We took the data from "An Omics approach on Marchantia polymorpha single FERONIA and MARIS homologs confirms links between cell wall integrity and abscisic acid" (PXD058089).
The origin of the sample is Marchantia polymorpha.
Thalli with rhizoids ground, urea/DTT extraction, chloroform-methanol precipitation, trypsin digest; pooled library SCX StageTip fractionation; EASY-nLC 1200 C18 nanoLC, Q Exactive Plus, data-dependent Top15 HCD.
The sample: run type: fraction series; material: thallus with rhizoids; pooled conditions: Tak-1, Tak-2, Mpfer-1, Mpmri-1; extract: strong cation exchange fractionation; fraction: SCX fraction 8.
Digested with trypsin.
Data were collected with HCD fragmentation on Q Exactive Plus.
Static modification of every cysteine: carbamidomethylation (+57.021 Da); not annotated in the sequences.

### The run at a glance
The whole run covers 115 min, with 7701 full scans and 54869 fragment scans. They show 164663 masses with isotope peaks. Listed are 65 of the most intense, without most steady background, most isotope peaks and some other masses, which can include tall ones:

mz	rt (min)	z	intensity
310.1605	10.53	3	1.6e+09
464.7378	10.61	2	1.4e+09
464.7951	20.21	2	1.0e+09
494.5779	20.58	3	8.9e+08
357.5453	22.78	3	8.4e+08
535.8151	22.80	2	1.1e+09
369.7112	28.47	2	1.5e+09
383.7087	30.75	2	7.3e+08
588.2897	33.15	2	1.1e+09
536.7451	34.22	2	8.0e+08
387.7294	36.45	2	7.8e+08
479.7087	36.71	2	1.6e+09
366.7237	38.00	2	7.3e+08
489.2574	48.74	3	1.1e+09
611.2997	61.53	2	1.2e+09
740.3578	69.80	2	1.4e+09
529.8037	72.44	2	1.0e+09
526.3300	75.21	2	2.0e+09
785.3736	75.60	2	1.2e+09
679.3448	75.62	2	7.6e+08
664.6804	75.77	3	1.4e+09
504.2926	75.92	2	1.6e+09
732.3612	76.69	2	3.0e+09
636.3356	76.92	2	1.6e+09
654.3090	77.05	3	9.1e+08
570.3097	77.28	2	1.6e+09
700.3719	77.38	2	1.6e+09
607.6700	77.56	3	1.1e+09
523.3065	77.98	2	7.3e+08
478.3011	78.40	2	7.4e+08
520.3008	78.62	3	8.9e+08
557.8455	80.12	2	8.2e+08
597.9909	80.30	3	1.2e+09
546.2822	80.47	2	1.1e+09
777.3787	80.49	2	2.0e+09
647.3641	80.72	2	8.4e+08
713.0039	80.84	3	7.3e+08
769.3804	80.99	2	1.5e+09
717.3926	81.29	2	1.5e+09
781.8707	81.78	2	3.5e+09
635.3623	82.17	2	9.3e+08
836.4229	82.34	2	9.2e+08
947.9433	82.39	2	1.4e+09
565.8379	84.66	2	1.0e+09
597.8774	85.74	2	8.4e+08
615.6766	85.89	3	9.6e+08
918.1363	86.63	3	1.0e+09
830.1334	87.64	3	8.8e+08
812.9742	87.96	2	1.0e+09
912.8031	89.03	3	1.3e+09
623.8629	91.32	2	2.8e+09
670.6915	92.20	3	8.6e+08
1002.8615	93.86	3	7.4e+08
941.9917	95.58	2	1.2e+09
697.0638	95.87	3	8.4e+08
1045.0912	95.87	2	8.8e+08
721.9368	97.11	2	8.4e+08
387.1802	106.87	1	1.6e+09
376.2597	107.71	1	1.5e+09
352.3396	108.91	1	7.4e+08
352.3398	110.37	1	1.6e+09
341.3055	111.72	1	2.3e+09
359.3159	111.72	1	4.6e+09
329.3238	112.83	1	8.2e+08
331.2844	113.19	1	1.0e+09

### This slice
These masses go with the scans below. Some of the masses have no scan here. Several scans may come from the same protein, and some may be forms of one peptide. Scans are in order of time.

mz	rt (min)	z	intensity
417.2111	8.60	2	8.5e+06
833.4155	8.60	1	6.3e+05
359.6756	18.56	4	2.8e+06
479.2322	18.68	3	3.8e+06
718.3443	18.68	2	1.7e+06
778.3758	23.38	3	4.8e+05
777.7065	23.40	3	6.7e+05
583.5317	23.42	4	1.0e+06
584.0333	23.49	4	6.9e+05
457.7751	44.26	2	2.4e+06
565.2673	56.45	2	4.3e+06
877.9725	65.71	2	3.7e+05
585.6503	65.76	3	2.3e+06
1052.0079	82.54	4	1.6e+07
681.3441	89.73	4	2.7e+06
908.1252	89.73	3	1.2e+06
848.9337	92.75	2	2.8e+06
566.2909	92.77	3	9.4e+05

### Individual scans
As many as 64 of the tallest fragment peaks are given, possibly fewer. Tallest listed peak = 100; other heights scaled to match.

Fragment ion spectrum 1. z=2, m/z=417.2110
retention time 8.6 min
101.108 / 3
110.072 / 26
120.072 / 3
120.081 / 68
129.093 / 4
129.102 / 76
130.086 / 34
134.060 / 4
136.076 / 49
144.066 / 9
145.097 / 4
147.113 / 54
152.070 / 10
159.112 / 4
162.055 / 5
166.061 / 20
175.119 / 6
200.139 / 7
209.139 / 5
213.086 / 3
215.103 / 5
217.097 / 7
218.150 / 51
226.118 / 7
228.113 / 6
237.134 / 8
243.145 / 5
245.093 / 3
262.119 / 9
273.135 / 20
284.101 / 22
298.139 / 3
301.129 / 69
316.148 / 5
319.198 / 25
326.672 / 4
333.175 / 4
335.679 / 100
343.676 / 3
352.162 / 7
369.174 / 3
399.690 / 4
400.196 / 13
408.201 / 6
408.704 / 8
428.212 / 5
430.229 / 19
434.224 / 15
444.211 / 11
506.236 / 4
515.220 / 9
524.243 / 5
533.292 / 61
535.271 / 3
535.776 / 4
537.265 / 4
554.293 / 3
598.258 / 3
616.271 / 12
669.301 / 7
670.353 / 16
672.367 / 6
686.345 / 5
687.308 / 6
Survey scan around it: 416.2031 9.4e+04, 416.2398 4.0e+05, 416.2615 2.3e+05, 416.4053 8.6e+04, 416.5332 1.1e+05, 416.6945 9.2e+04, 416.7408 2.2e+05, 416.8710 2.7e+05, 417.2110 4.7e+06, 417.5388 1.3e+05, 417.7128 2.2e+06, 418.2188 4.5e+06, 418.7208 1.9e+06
Peptide: YHVDTAK
Reliability: 99%
Identified fragments: {"101.108": "imm K", "110.072": "imm H", "129.102": "y1-18", "130.086": "y1-17", "136.076": "imm Y", "147.113": "y1", "200.139": "y2-18", "209.139": "internal HV-28", "215.103": "internal VD", "218.150": "y2", "237.134": "internal HV", "273.135": "a2", "298.139": "internal VDT-18", "301.129": "b2", "316.148": "internal VDT", "319.198": "y3", "326.672": "y6-18^2+", "335.679": "y6^2+", "352.162": "internal HVD", "400.196": "b3", "434.224": "y4", "515.220": "b4", "533.292": "y5", "598.258": "b5-18", "616.271": "b5", "669.301": "b6-18", "670.353": "y6", "687.308": "b6"}

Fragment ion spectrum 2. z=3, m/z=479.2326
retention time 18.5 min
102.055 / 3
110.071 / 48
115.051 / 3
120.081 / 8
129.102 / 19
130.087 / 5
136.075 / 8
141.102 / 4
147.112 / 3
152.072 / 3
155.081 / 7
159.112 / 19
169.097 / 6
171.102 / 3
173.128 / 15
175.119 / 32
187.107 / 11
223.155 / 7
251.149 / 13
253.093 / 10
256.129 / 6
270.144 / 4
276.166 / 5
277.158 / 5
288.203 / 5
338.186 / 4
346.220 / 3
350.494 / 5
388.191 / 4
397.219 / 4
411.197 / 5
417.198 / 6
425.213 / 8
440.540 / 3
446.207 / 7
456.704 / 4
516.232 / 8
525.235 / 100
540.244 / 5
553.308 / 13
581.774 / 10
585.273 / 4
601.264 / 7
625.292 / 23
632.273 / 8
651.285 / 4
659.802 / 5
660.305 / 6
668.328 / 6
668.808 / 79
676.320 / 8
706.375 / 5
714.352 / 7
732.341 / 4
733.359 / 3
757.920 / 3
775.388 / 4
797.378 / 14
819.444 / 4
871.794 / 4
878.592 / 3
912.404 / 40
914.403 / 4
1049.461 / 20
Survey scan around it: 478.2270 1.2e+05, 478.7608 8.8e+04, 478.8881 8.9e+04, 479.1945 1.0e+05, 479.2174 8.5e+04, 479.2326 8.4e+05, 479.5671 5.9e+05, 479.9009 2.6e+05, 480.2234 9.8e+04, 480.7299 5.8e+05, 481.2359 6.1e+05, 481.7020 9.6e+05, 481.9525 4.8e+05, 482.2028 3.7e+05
Peptide: VSSIHDEDSYKR
Reliability: 99%
Identified fragments: {"102.055": "imm E", "110.071": "imm H", "136.075": "imm Y", "159.112": "a2", "169.097": "b2-18", "175.119": "y1", "187.107": "b2", "223.155": "internal IH-28", "251.149": "internal IH", "253.093": "internal HD", "256.129": "b3-18", "277.158": "y4^2+", "417.198": "y10^3+", "425.213": "internal SSIH", "446.207": "y11^3+", "456.704": "y7^2+", "516.232": "y8-18^2+", "525.235": "y8^2+", "553.308": "y4", "581.774": "y9^2+", "625.292": "y10^2+", "659.802": "y11-18^2+", "660.305": "y11-18^2+ isotope", "668.328": "y5", "668.808": "y11^2+", "797.378": "y6", "912.404": "y7", "1049.461": "y8"}

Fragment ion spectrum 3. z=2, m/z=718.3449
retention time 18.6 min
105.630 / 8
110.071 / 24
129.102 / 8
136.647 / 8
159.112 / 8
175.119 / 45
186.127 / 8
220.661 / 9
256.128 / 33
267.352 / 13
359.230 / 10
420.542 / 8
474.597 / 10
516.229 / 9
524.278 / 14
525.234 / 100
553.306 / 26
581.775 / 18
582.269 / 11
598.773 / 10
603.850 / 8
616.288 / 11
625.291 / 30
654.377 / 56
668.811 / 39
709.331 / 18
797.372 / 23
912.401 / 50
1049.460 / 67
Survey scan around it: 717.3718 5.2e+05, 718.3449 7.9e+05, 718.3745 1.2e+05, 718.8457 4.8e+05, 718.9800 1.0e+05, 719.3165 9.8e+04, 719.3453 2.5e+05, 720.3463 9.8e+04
The same neutral mass as scan 2, in a different charge state and at about the same time. The peaks in common include scan 2's y4, y6, y7, y8, y8^2+, y9^2+, y10^2+ and y11^2+.
Peptide: VSSIHDEDSYKR
Reliability: 99%
Identified fragments: {"110.071": "imm H", "159.112": "a2", "175.119": "y1", "256.128": "b3-18", "516.229": "y8-18^2+", "524.278": "b5", "525.234": "y8^2+", "553.306": "y4", "581.775": "y9^2+", "616.288": "y10-18^2+", "625.291": "y10^2+", "668.811": "y11^2+", "709.331": "parent-18^2+", "797.372": "y6", "912.401": "y7", "1049.460": "y8"}

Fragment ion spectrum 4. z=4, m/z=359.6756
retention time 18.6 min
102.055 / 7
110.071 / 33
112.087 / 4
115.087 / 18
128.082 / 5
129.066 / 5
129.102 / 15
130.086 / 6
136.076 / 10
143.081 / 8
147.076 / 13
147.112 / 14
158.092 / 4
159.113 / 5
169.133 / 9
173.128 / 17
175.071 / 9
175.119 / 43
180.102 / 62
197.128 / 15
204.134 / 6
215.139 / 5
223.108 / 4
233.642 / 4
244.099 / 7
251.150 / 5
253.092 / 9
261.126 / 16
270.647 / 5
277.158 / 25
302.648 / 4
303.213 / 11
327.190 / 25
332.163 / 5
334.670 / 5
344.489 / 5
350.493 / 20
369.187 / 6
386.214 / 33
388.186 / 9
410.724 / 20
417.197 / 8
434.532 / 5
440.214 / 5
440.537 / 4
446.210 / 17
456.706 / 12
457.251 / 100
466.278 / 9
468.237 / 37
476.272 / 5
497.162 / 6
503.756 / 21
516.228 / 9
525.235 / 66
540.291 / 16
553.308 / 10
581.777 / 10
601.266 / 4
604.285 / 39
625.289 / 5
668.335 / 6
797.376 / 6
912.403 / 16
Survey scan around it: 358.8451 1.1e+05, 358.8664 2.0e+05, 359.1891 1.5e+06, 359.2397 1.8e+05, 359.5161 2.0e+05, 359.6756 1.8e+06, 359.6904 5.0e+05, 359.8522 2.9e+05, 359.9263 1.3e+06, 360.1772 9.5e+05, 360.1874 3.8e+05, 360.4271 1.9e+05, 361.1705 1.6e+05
Same neutral mass as scan 3, in a different charge state and at about the same time. Shared peaks include that scan's y1, y4, y6, y7, y8^2+, y9^2+ and y10^2+.
Peptide: VSSIHDEDSYKR
Reliability: 99%
Identified fragments: {"102.055": "imm E", "110.071": "imm H", "112.087": "imm R-17", "136.076": "imm Y", "158.092": "y1-17", "159.113": "a2", "175.119": "y1", "233.642": "y3^2+", "277.158": "y4^2+", "303.213": "y2", "334.670": "y5^2+", "350.493": "y8^3+", "388.186": "y9^3+", "417.197": "y10^3+", "446.210": "y11^3+", "456.706": "y7^2+", "466.278": "y3", "497.162": "internal HDED", "516.228": "y8-18^2+", "525.235": "y8^2+", "553.308": "y4", "581.777": "y9^2+", "625.289": "y10^2+", "668.335": "y5", "797.376": "y6", "912.403": "y7"}

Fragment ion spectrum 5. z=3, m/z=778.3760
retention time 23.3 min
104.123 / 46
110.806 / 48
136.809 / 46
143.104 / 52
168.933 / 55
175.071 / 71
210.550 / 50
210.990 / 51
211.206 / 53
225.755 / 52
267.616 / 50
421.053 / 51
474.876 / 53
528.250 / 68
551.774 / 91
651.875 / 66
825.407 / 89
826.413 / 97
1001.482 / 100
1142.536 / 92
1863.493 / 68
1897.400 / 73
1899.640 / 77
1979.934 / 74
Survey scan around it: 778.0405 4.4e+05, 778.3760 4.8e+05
Peptide: SSVSRPATTNTSSTEGNYESKK at M+2
Reliability: 90%
Identified fragments: {"175.071": "b2", "528.250": "y9^2+", "551.774": "b11^2+", "825.407": "y7", "826.413": "y7 isotope", "1001.482": "b10", "1142.536": "y10"}

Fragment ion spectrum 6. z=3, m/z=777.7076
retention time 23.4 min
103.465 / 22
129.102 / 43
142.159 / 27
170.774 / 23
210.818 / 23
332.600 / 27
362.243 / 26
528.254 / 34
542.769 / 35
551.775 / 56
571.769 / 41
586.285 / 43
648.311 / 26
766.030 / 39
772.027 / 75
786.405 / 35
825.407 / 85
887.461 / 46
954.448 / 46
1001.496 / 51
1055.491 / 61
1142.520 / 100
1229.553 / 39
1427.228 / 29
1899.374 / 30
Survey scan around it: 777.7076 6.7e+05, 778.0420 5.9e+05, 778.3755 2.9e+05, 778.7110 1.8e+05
Peptide: SSVSRPATTNTSSTEGNYESKK
Reliability: 90%
Identified fragments: {"129.102": "y1-18", "362.243": "y3", "528.254": "y9^2+", "542.769": "b11-18^2+", "551.775": "b11^2+", "571.769": "y10^2+", "586.285": "b12-18^2+", "772.027": "parent-17^3+", "786.405": "b8", "825.407": "y7", "887.461": "b9", "954.448": "y8", "1001.496": "b10", "1055.491": "y9", "1142.520": "y10", "1229.553": "y11"}

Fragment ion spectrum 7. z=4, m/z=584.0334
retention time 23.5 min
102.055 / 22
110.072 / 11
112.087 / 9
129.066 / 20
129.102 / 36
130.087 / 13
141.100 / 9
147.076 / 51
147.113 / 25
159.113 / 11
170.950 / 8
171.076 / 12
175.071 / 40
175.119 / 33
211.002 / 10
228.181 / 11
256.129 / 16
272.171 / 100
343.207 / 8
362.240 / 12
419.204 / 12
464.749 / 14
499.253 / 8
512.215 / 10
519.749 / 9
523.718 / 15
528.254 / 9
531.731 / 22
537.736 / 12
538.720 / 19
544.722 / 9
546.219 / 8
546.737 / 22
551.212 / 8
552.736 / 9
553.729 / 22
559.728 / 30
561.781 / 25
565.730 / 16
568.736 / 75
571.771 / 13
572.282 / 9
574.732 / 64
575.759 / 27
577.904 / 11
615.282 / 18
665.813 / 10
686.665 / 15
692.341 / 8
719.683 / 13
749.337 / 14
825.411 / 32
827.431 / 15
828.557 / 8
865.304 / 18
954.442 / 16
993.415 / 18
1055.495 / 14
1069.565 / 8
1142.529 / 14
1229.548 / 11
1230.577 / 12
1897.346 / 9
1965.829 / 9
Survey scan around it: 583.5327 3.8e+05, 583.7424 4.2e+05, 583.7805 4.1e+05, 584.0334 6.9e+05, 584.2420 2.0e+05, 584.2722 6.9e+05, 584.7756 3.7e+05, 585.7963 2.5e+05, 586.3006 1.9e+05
Peptide: SSVSRPATTNTSSTEGNYESKK at M+2
Reliability: 90%
Identified fragments: {"102.055": "imm E", "112.087": "imm R-17", "129.102": "y1-18", "130.087": "y1-17", "147.076": "a2", "147.113": "y1", "175.071": "b2", "256.129": "b3-18", "343.207": "internal VSR", "362.240": "y3", "499.253": "b5-18", "519.749": "y9-17^2+", "528.254": "y9^2+", "571.771": "y10^2+", "615.282": "y11^2+", "665.813": "y12^2+", "686.665": "y19^3+", "719.683": "y20^3+", "825.411": "y7", "954.442": "y8", "1055.495": "y9", "1142.529": "y10", "1229.548": "y11"}

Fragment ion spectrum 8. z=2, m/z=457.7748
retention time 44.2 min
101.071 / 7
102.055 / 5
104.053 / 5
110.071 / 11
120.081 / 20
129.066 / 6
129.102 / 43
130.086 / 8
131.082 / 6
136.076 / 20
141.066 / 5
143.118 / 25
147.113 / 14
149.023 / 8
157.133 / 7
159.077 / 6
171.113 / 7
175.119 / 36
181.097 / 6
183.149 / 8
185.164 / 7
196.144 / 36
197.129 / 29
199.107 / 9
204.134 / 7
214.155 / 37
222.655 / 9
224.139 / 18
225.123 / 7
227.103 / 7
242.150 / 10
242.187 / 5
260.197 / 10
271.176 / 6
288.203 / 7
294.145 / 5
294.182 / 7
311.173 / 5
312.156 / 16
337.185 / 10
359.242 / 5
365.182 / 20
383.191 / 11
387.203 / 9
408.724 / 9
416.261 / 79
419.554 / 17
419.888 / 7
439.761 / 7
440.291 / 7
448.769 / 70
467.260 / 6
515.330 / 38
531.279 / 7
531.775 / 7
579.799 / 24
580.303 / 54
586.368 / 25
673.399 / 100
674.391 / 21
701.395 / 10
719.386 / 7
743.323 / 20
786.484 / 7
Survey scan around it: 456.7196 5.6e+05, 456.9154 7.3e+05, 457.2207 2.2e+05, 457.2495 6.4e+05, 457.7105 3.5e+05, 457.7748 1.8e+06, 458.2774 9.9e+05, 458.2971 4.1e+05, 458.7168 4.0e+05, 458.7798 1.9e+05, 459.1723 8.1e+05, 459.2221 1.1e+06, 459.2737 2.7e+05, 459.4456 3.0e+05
Peptide: QLSAVGAIR
Reliability: 99%
Identified fragments: {"101.071": "a1", "129.066": "internal GA", "131.082": "internal SA-28", "141.066": "internal SA-18", "143.118": "internal AV-28", "159.077": "internal SA", "171.113": "internal AV", "175.119": "y1", "214.155": "a2", "224.139": "b2-18", "225.123": "b2-17", "242.150": "b2", "271.176": "y2-17", "288.203": "y2", "311.173": "b3-18", "312.156": "b3-17", "359.242": "y3", "383.191": "b4-17", "416.261": "y4", "448.769": "parent-18^2+", "515.330": "y5", "586.368": "y6", "673.399": "y7", "786.484": "y8"}

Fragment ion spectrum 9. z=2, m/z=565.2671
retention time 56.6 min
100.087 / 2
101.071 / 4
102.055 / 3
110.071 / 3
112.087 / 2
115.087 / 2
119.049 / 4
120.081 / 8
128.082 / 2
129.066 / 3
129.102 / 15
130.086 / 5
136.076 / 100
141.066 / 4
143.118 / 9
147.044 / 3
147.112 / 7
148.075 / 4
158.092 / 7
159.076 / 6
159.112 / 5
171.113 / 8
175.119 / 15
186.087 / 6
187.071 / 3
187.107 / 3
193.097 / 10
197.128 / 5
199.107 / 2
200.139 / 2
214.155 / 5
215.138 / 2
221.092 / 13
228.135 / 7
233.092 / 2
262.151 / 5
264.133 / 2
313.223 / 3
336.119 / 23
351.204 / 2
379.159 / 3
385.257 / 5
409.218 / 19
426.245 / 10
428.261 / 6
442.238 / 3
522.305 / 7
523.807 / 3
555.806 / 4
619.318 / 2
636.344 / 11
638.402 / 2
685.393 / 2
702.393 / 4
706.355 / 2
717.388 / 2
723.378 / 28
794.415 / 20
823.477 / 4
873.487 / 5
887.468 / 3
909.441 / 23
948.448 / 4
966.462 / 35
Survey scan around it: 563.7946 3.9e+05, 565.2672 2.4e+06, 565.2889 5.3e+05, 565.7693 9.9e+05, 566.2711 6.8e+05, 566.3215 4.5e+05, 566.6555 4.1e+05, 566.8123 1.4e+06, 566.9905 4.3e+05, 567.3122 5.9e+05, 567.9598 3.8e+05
Peptide: YGDASNIFSR
Reliability: 99%
Identified fragments: {"112.087": "imm R-17", "120.081": "imm F", "136.076": "imm Y", "141.066": "internal AS-18", "158.092": "y1-17", "159.076": "internal AS", "175.119": "y1", "187.071": "internal DA", "193.097": "a2", "200.139": "internal NI-28", "221.092": "b2", "228.135": "internal NI", "262.151": "y2", "336.119": "b3", "409.218": "y3", "522.305": "y4", "619.318": "y5-17", "636.344": "y5", "706.355": "y6-17", "723.378": "y6", "794.415": "y7", "909.441": "y8", "948.448": "y9-18", "966.462": "y9"}

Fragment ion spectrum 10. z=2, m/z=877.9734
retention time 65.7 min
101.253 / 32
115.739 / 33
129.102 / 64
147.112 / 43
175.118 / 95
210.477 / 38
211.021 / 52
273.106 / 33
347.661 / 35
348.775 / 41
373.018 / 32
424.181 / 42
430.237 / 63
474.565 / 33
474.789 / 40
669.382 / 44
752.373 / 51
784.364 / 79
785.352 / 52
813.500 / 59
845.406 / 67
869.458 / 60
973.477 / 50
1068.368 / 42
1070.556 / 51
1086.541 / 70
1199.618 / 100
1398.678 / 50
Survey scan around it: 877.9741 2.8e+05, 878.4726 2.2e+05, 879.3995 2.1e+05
Peptide: KDIAQLLQTGQEPSAR
Reliability: 90%
Identified fragments: {"175.118": "y1", "430.237": "y4", "669.382": "b6", "845.406": "y8", "869.458": "parent-17^2+", "973.477": "y9", "1086.541": "y10", "1199.618": "y11"}

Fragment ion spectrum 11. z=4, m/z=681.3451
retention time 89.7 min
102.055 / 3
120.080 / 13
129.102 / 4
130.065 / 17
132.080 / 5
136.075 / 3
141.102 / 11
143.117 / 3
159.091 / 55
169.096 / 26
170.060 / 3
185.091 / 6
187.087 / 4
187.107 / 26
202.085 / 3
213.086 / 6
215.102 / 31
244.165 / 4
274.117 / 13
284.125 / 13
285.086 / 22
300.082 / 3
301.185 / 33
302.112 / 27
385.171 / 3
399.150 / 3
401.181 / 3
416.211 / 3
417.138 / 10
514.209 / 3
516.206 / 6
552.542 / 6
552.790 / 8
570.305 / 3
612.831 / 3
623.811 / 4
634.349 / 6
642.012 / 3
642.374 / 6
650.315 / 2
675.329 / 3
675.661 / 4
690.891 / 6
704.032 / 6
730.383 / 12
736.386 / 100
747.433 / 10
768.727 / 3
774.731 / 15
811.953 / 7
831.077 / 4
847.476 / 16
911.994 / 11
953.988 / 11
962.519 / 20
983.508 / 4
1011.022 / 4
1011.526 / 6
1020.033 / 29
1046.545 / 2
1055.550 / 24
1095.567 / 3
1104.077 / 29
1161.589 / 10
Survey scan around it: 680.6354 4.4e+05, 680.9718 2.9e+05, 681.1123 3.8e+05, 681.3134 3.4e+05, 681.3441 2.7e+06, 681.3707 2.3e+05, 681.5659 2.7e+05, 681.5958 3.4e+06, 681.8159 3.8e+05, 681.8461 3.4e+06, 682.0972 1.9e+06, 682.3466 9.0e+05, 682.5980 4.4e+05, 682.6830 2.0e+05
Peptide: VDWDPADTEAELLKRPEDLLDGPK
Reliability: 99%
Identified fragments: {"102.055": "imm E", "129.102": "y1-18", "141.102": "internal PA-28", "159.091": "imm W", "169.096": "internal PA", "185.091": "internal DP-28", "187.107": "a2", "213.086": "internal DP", "215.102": "b2", "244.165": "y2", "274.117": "internal DW-28", "284.125": "internal DPA", "301.185": "y3", "302.112": "internal DW", "385.171": "internal PADT", "399.150": "internal DPAD", "401.181": "b3", "416.211": "y4", "417.138": "internal DWD", "514.209": "internal PADTE", "516.206": "b4", "570.305": "y10^2+", "634.349": "y11^2+", "642.012": "y17^3+", "642.374": "y6", "690.891": "y12^2+", "704.032": "y19^3+", "736.386": "y20^3+", "747.433": "y13^2+", "774.731": "y21^3+", "811.953": "y14^2+", "847.476": "y15^2+", "911.994": "y16^2+", "962.519": "y17^2+", "983.508": "y9", "1011.022": "y18-18^2+", "1011.526": "y18-17^2+", "1020.033": "y18^2+", "1046.545": "y19-18^2+", "1055.550": "y19^2+", "1095.567": "y20-17^2+", "1104.077": "y20^2+", "1161.589": "y21^2+"}

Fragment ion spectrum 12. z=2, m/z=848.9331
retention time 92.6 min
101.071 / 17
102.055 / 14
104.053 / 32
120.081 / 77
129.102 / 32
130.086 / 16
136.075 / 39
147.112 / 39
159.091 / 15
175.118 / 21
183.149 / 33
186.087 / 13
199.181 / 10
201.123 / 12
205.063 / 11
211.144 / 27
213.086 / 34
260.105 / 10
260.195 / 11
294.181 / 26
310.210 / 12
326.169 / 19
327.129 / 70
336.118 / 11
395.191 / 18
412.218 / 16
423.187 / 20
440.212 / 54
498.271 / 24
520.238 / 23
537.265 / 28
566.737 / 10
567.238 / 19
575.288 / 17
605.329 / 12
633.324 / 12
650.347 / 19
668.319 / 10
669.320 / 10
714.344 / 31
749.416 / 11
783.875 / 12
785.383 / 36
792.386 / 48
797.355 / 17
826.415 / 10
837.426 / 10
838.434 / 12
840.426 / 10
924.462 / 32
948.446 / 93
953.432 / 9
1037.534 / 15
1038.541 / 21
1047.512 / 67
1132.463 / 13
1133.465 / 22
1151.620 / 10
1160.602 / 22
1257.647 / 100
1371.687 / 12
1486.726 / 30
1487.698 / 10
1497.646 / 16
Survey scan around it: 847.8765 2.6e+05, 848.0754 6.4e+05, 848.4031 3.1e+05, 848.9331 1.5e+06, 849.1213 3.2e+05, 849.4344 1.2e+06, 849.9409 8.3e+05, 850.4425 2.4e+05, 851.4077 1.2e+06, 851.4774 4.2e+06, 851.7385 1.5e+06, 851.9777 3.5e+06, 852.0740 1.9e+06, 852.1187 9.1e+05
Peptide: LPDNPIVYASEGFFK
Reliability: 99%
Identified fragments: {"102.055": "imm E", "120.081": "imm F", "129.102": "y1-18", "130.086": "y1-17", "136.075": "imm Y", "147.112": "y1", "183.149": "a2", "211.144": "b2", "213.086": "internal PD", "294.181": "y2", "310.210": "internal PIV", "326.169": "b3", "327.129": "internal PDN", "412.218": "a4", "423.187": "b4-17", "440.212": "b4", "498.271": "y4", "520.238": "b5-17", "537.265": "b5", "633.324": "b6-17", "650.347": "b6", "714.344": "y6", "749.416": "b7", "783.875": "y14-17^2+", "785.383": "y7", "792.386": "y14^2+", "840.426": "parent-17^2+", "948.446": "y8", "1047.512": "y9", "1160.602": "y10", "1257.647": "y11", "1371.687": "y12", "1486.726": "y13"}
Another precursor seems to contribute: M[Oxidation]VHNGIEYGDMQLISEAYDVLK/3 at m/z 847.74, with y2 260.195, b6 668.319, b7 797.355, y8 924.462, b10 1132.463

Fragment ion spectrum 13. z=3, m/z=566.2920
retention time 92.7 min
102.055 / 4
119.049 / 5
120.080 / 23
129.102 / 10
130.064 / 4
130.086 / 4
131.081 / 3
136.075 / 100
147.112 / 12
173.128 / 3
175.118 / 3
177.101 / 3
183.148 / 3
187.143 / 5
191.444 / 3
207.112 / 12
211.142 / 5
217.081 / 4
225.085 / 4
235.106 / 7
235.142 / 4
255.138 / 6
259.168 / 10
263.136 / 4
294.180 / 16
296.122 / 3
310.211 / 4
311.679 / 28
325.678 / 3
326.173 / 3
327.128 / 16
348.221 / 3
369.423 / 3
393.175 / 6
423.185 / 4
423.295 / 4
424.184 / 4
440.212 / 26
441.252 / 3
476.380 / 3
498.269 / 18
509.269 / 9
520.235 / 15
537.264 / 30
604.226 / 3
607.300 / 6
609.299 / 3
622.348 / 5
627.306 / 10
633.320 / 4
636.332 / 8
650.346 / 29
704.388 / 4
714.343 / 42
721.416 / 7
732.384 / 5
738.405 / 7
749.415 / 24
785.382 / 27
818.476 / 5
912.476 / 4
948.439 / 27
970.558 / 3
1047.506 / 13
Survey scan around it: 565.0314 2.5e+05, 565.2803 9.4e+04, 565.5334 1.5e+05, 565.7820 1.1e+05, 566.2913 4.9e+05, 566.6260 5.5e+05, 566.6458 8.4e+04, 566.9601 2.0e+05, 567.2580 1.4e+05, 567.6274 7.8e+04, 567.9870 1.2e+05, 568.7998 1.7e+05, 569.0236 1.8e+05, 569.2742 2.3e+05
The same neutral mass as scan 12, in a different charge state and at about the same time. The peaks in common include that scan's b7, y1, y2, y4, y6, y7, y8 and y9.
Peptide: LPDNPIVYASEGFFK
Reliability: 99%
Identified fragments: {"102.055": "imm E", "120.080": "imm F", "129.102": "y1-18", "130.086": "y1-17", "136.075": "imm Y", "147.112": "y1", "183.148": "a2", "207.112": "internal YA-28", "211.142": "b2", "217.081": "internal SE", "235.106": "internal YA", "235.142": "internal VY-28", "263.136": "internal VY", "294.180": "y2", "310.211": "internal PIV", "326.173": "b3", "327.128": "internal PDN", "423.185": "b4-17", "440.212": "b4", "441.252": "y3", "498.269": "y4", "509.269": "a5", "520.235": "b5-17", "537.264": "b5", "609.299": "y5-18", "627.306": "y5", "633.320": "b6-17", "636.332": "internal PDNPIV", "650.346": "b6", "714.343": "y6", "721.416": "a7", "732.384": "b7-17", "749.415": "b7", "785.382": "y7", "912.476": "b8", "948.439": "y8", "1047.506": "y9"}

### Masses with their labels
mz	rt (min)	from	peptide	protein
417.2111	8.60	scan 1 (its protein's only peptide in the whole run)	YHVDTAK	SKP1-like protein (A0A176WMI4) (rests on one peptide)
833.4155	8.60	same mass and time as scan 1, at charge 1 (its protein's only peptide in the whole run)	YHVDTAK	SKP1-like protein (A0A176WMI4) (rests on one peptide)
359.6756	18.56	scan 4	VSSIHDEDSYKR	IST1-like protein (A0A176WPP9)
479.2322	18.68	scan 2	VSSIHDEDSYKR	IST1-like protein (A0A176WPP9)
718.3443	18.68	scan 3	VSSIHDEDSYKR	IST1-like protein (A0A176WPP9)
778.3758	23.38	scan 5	SSVSRPATTNTSSTEGNYESKK at M+2	IST1-like protein (A0A176WPP9)
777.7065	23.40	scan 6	SSVSRPATTNTSSTEGNYESKK	IST1-like protein (A0A176WPP9)
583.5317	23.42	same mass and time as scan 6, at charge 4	SSVSRPATTNTSSTEGNYESKK	IST1-like protein (A0A176WPP9)
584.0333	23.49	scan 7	SSVSRPATTNTSSTEGNYESKK at M+2	IST1-like protein (A0A176WPP9)
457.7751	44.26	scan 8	QLSAVGAIR	LOV domain-containing protein (A0A176WHC9)
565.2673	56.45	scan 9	YGDASNIFSR	IST1-like protein (A0A176WPP9)
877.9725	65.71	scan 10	KDIAQLLQTGQEPSAR	IST1-like protein (A0A176WPP9)
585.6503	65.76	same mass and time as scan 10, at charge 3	KDIAQLLQTGQEPSAR	IST1-like protein (A0A176WPP9)
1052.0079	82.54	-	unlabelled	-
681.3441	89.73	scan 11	VDWDPADTEAELLKRPEDLLDGPK	IST1-like protein (A0A176WPP9)
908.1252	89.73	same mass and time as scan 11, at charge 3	VDWDPADTEAELLKRPEDLLDGPK	IST1-like protein (A0A176WPP9)
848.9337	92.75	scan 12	LPDNPIVYASEGFFK	LOV domain-containing protein (A0A176WHC9)
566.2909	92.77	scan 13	LPDNPIVYASEGFFK	LOV domain-containing protein (A0A176WHC9)

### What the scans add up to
- Scans 2, 3, 4, 5, 6, 7, 9, 10 and 11: 5 peptides of IST1-like protein (AXG93_2528s1700, A0A176WPP9). These scans cover residues 103-118, 240-263, 366-387, 683-692 and 744-755 of its 980 residues.
- Scans 8, 12 and 13: 2 peptides of LOV domain-containing protein (AXG93_3242s1110, A0A176WHC9). These scans cover residues 47-61 and 398-406 of its 425 residues.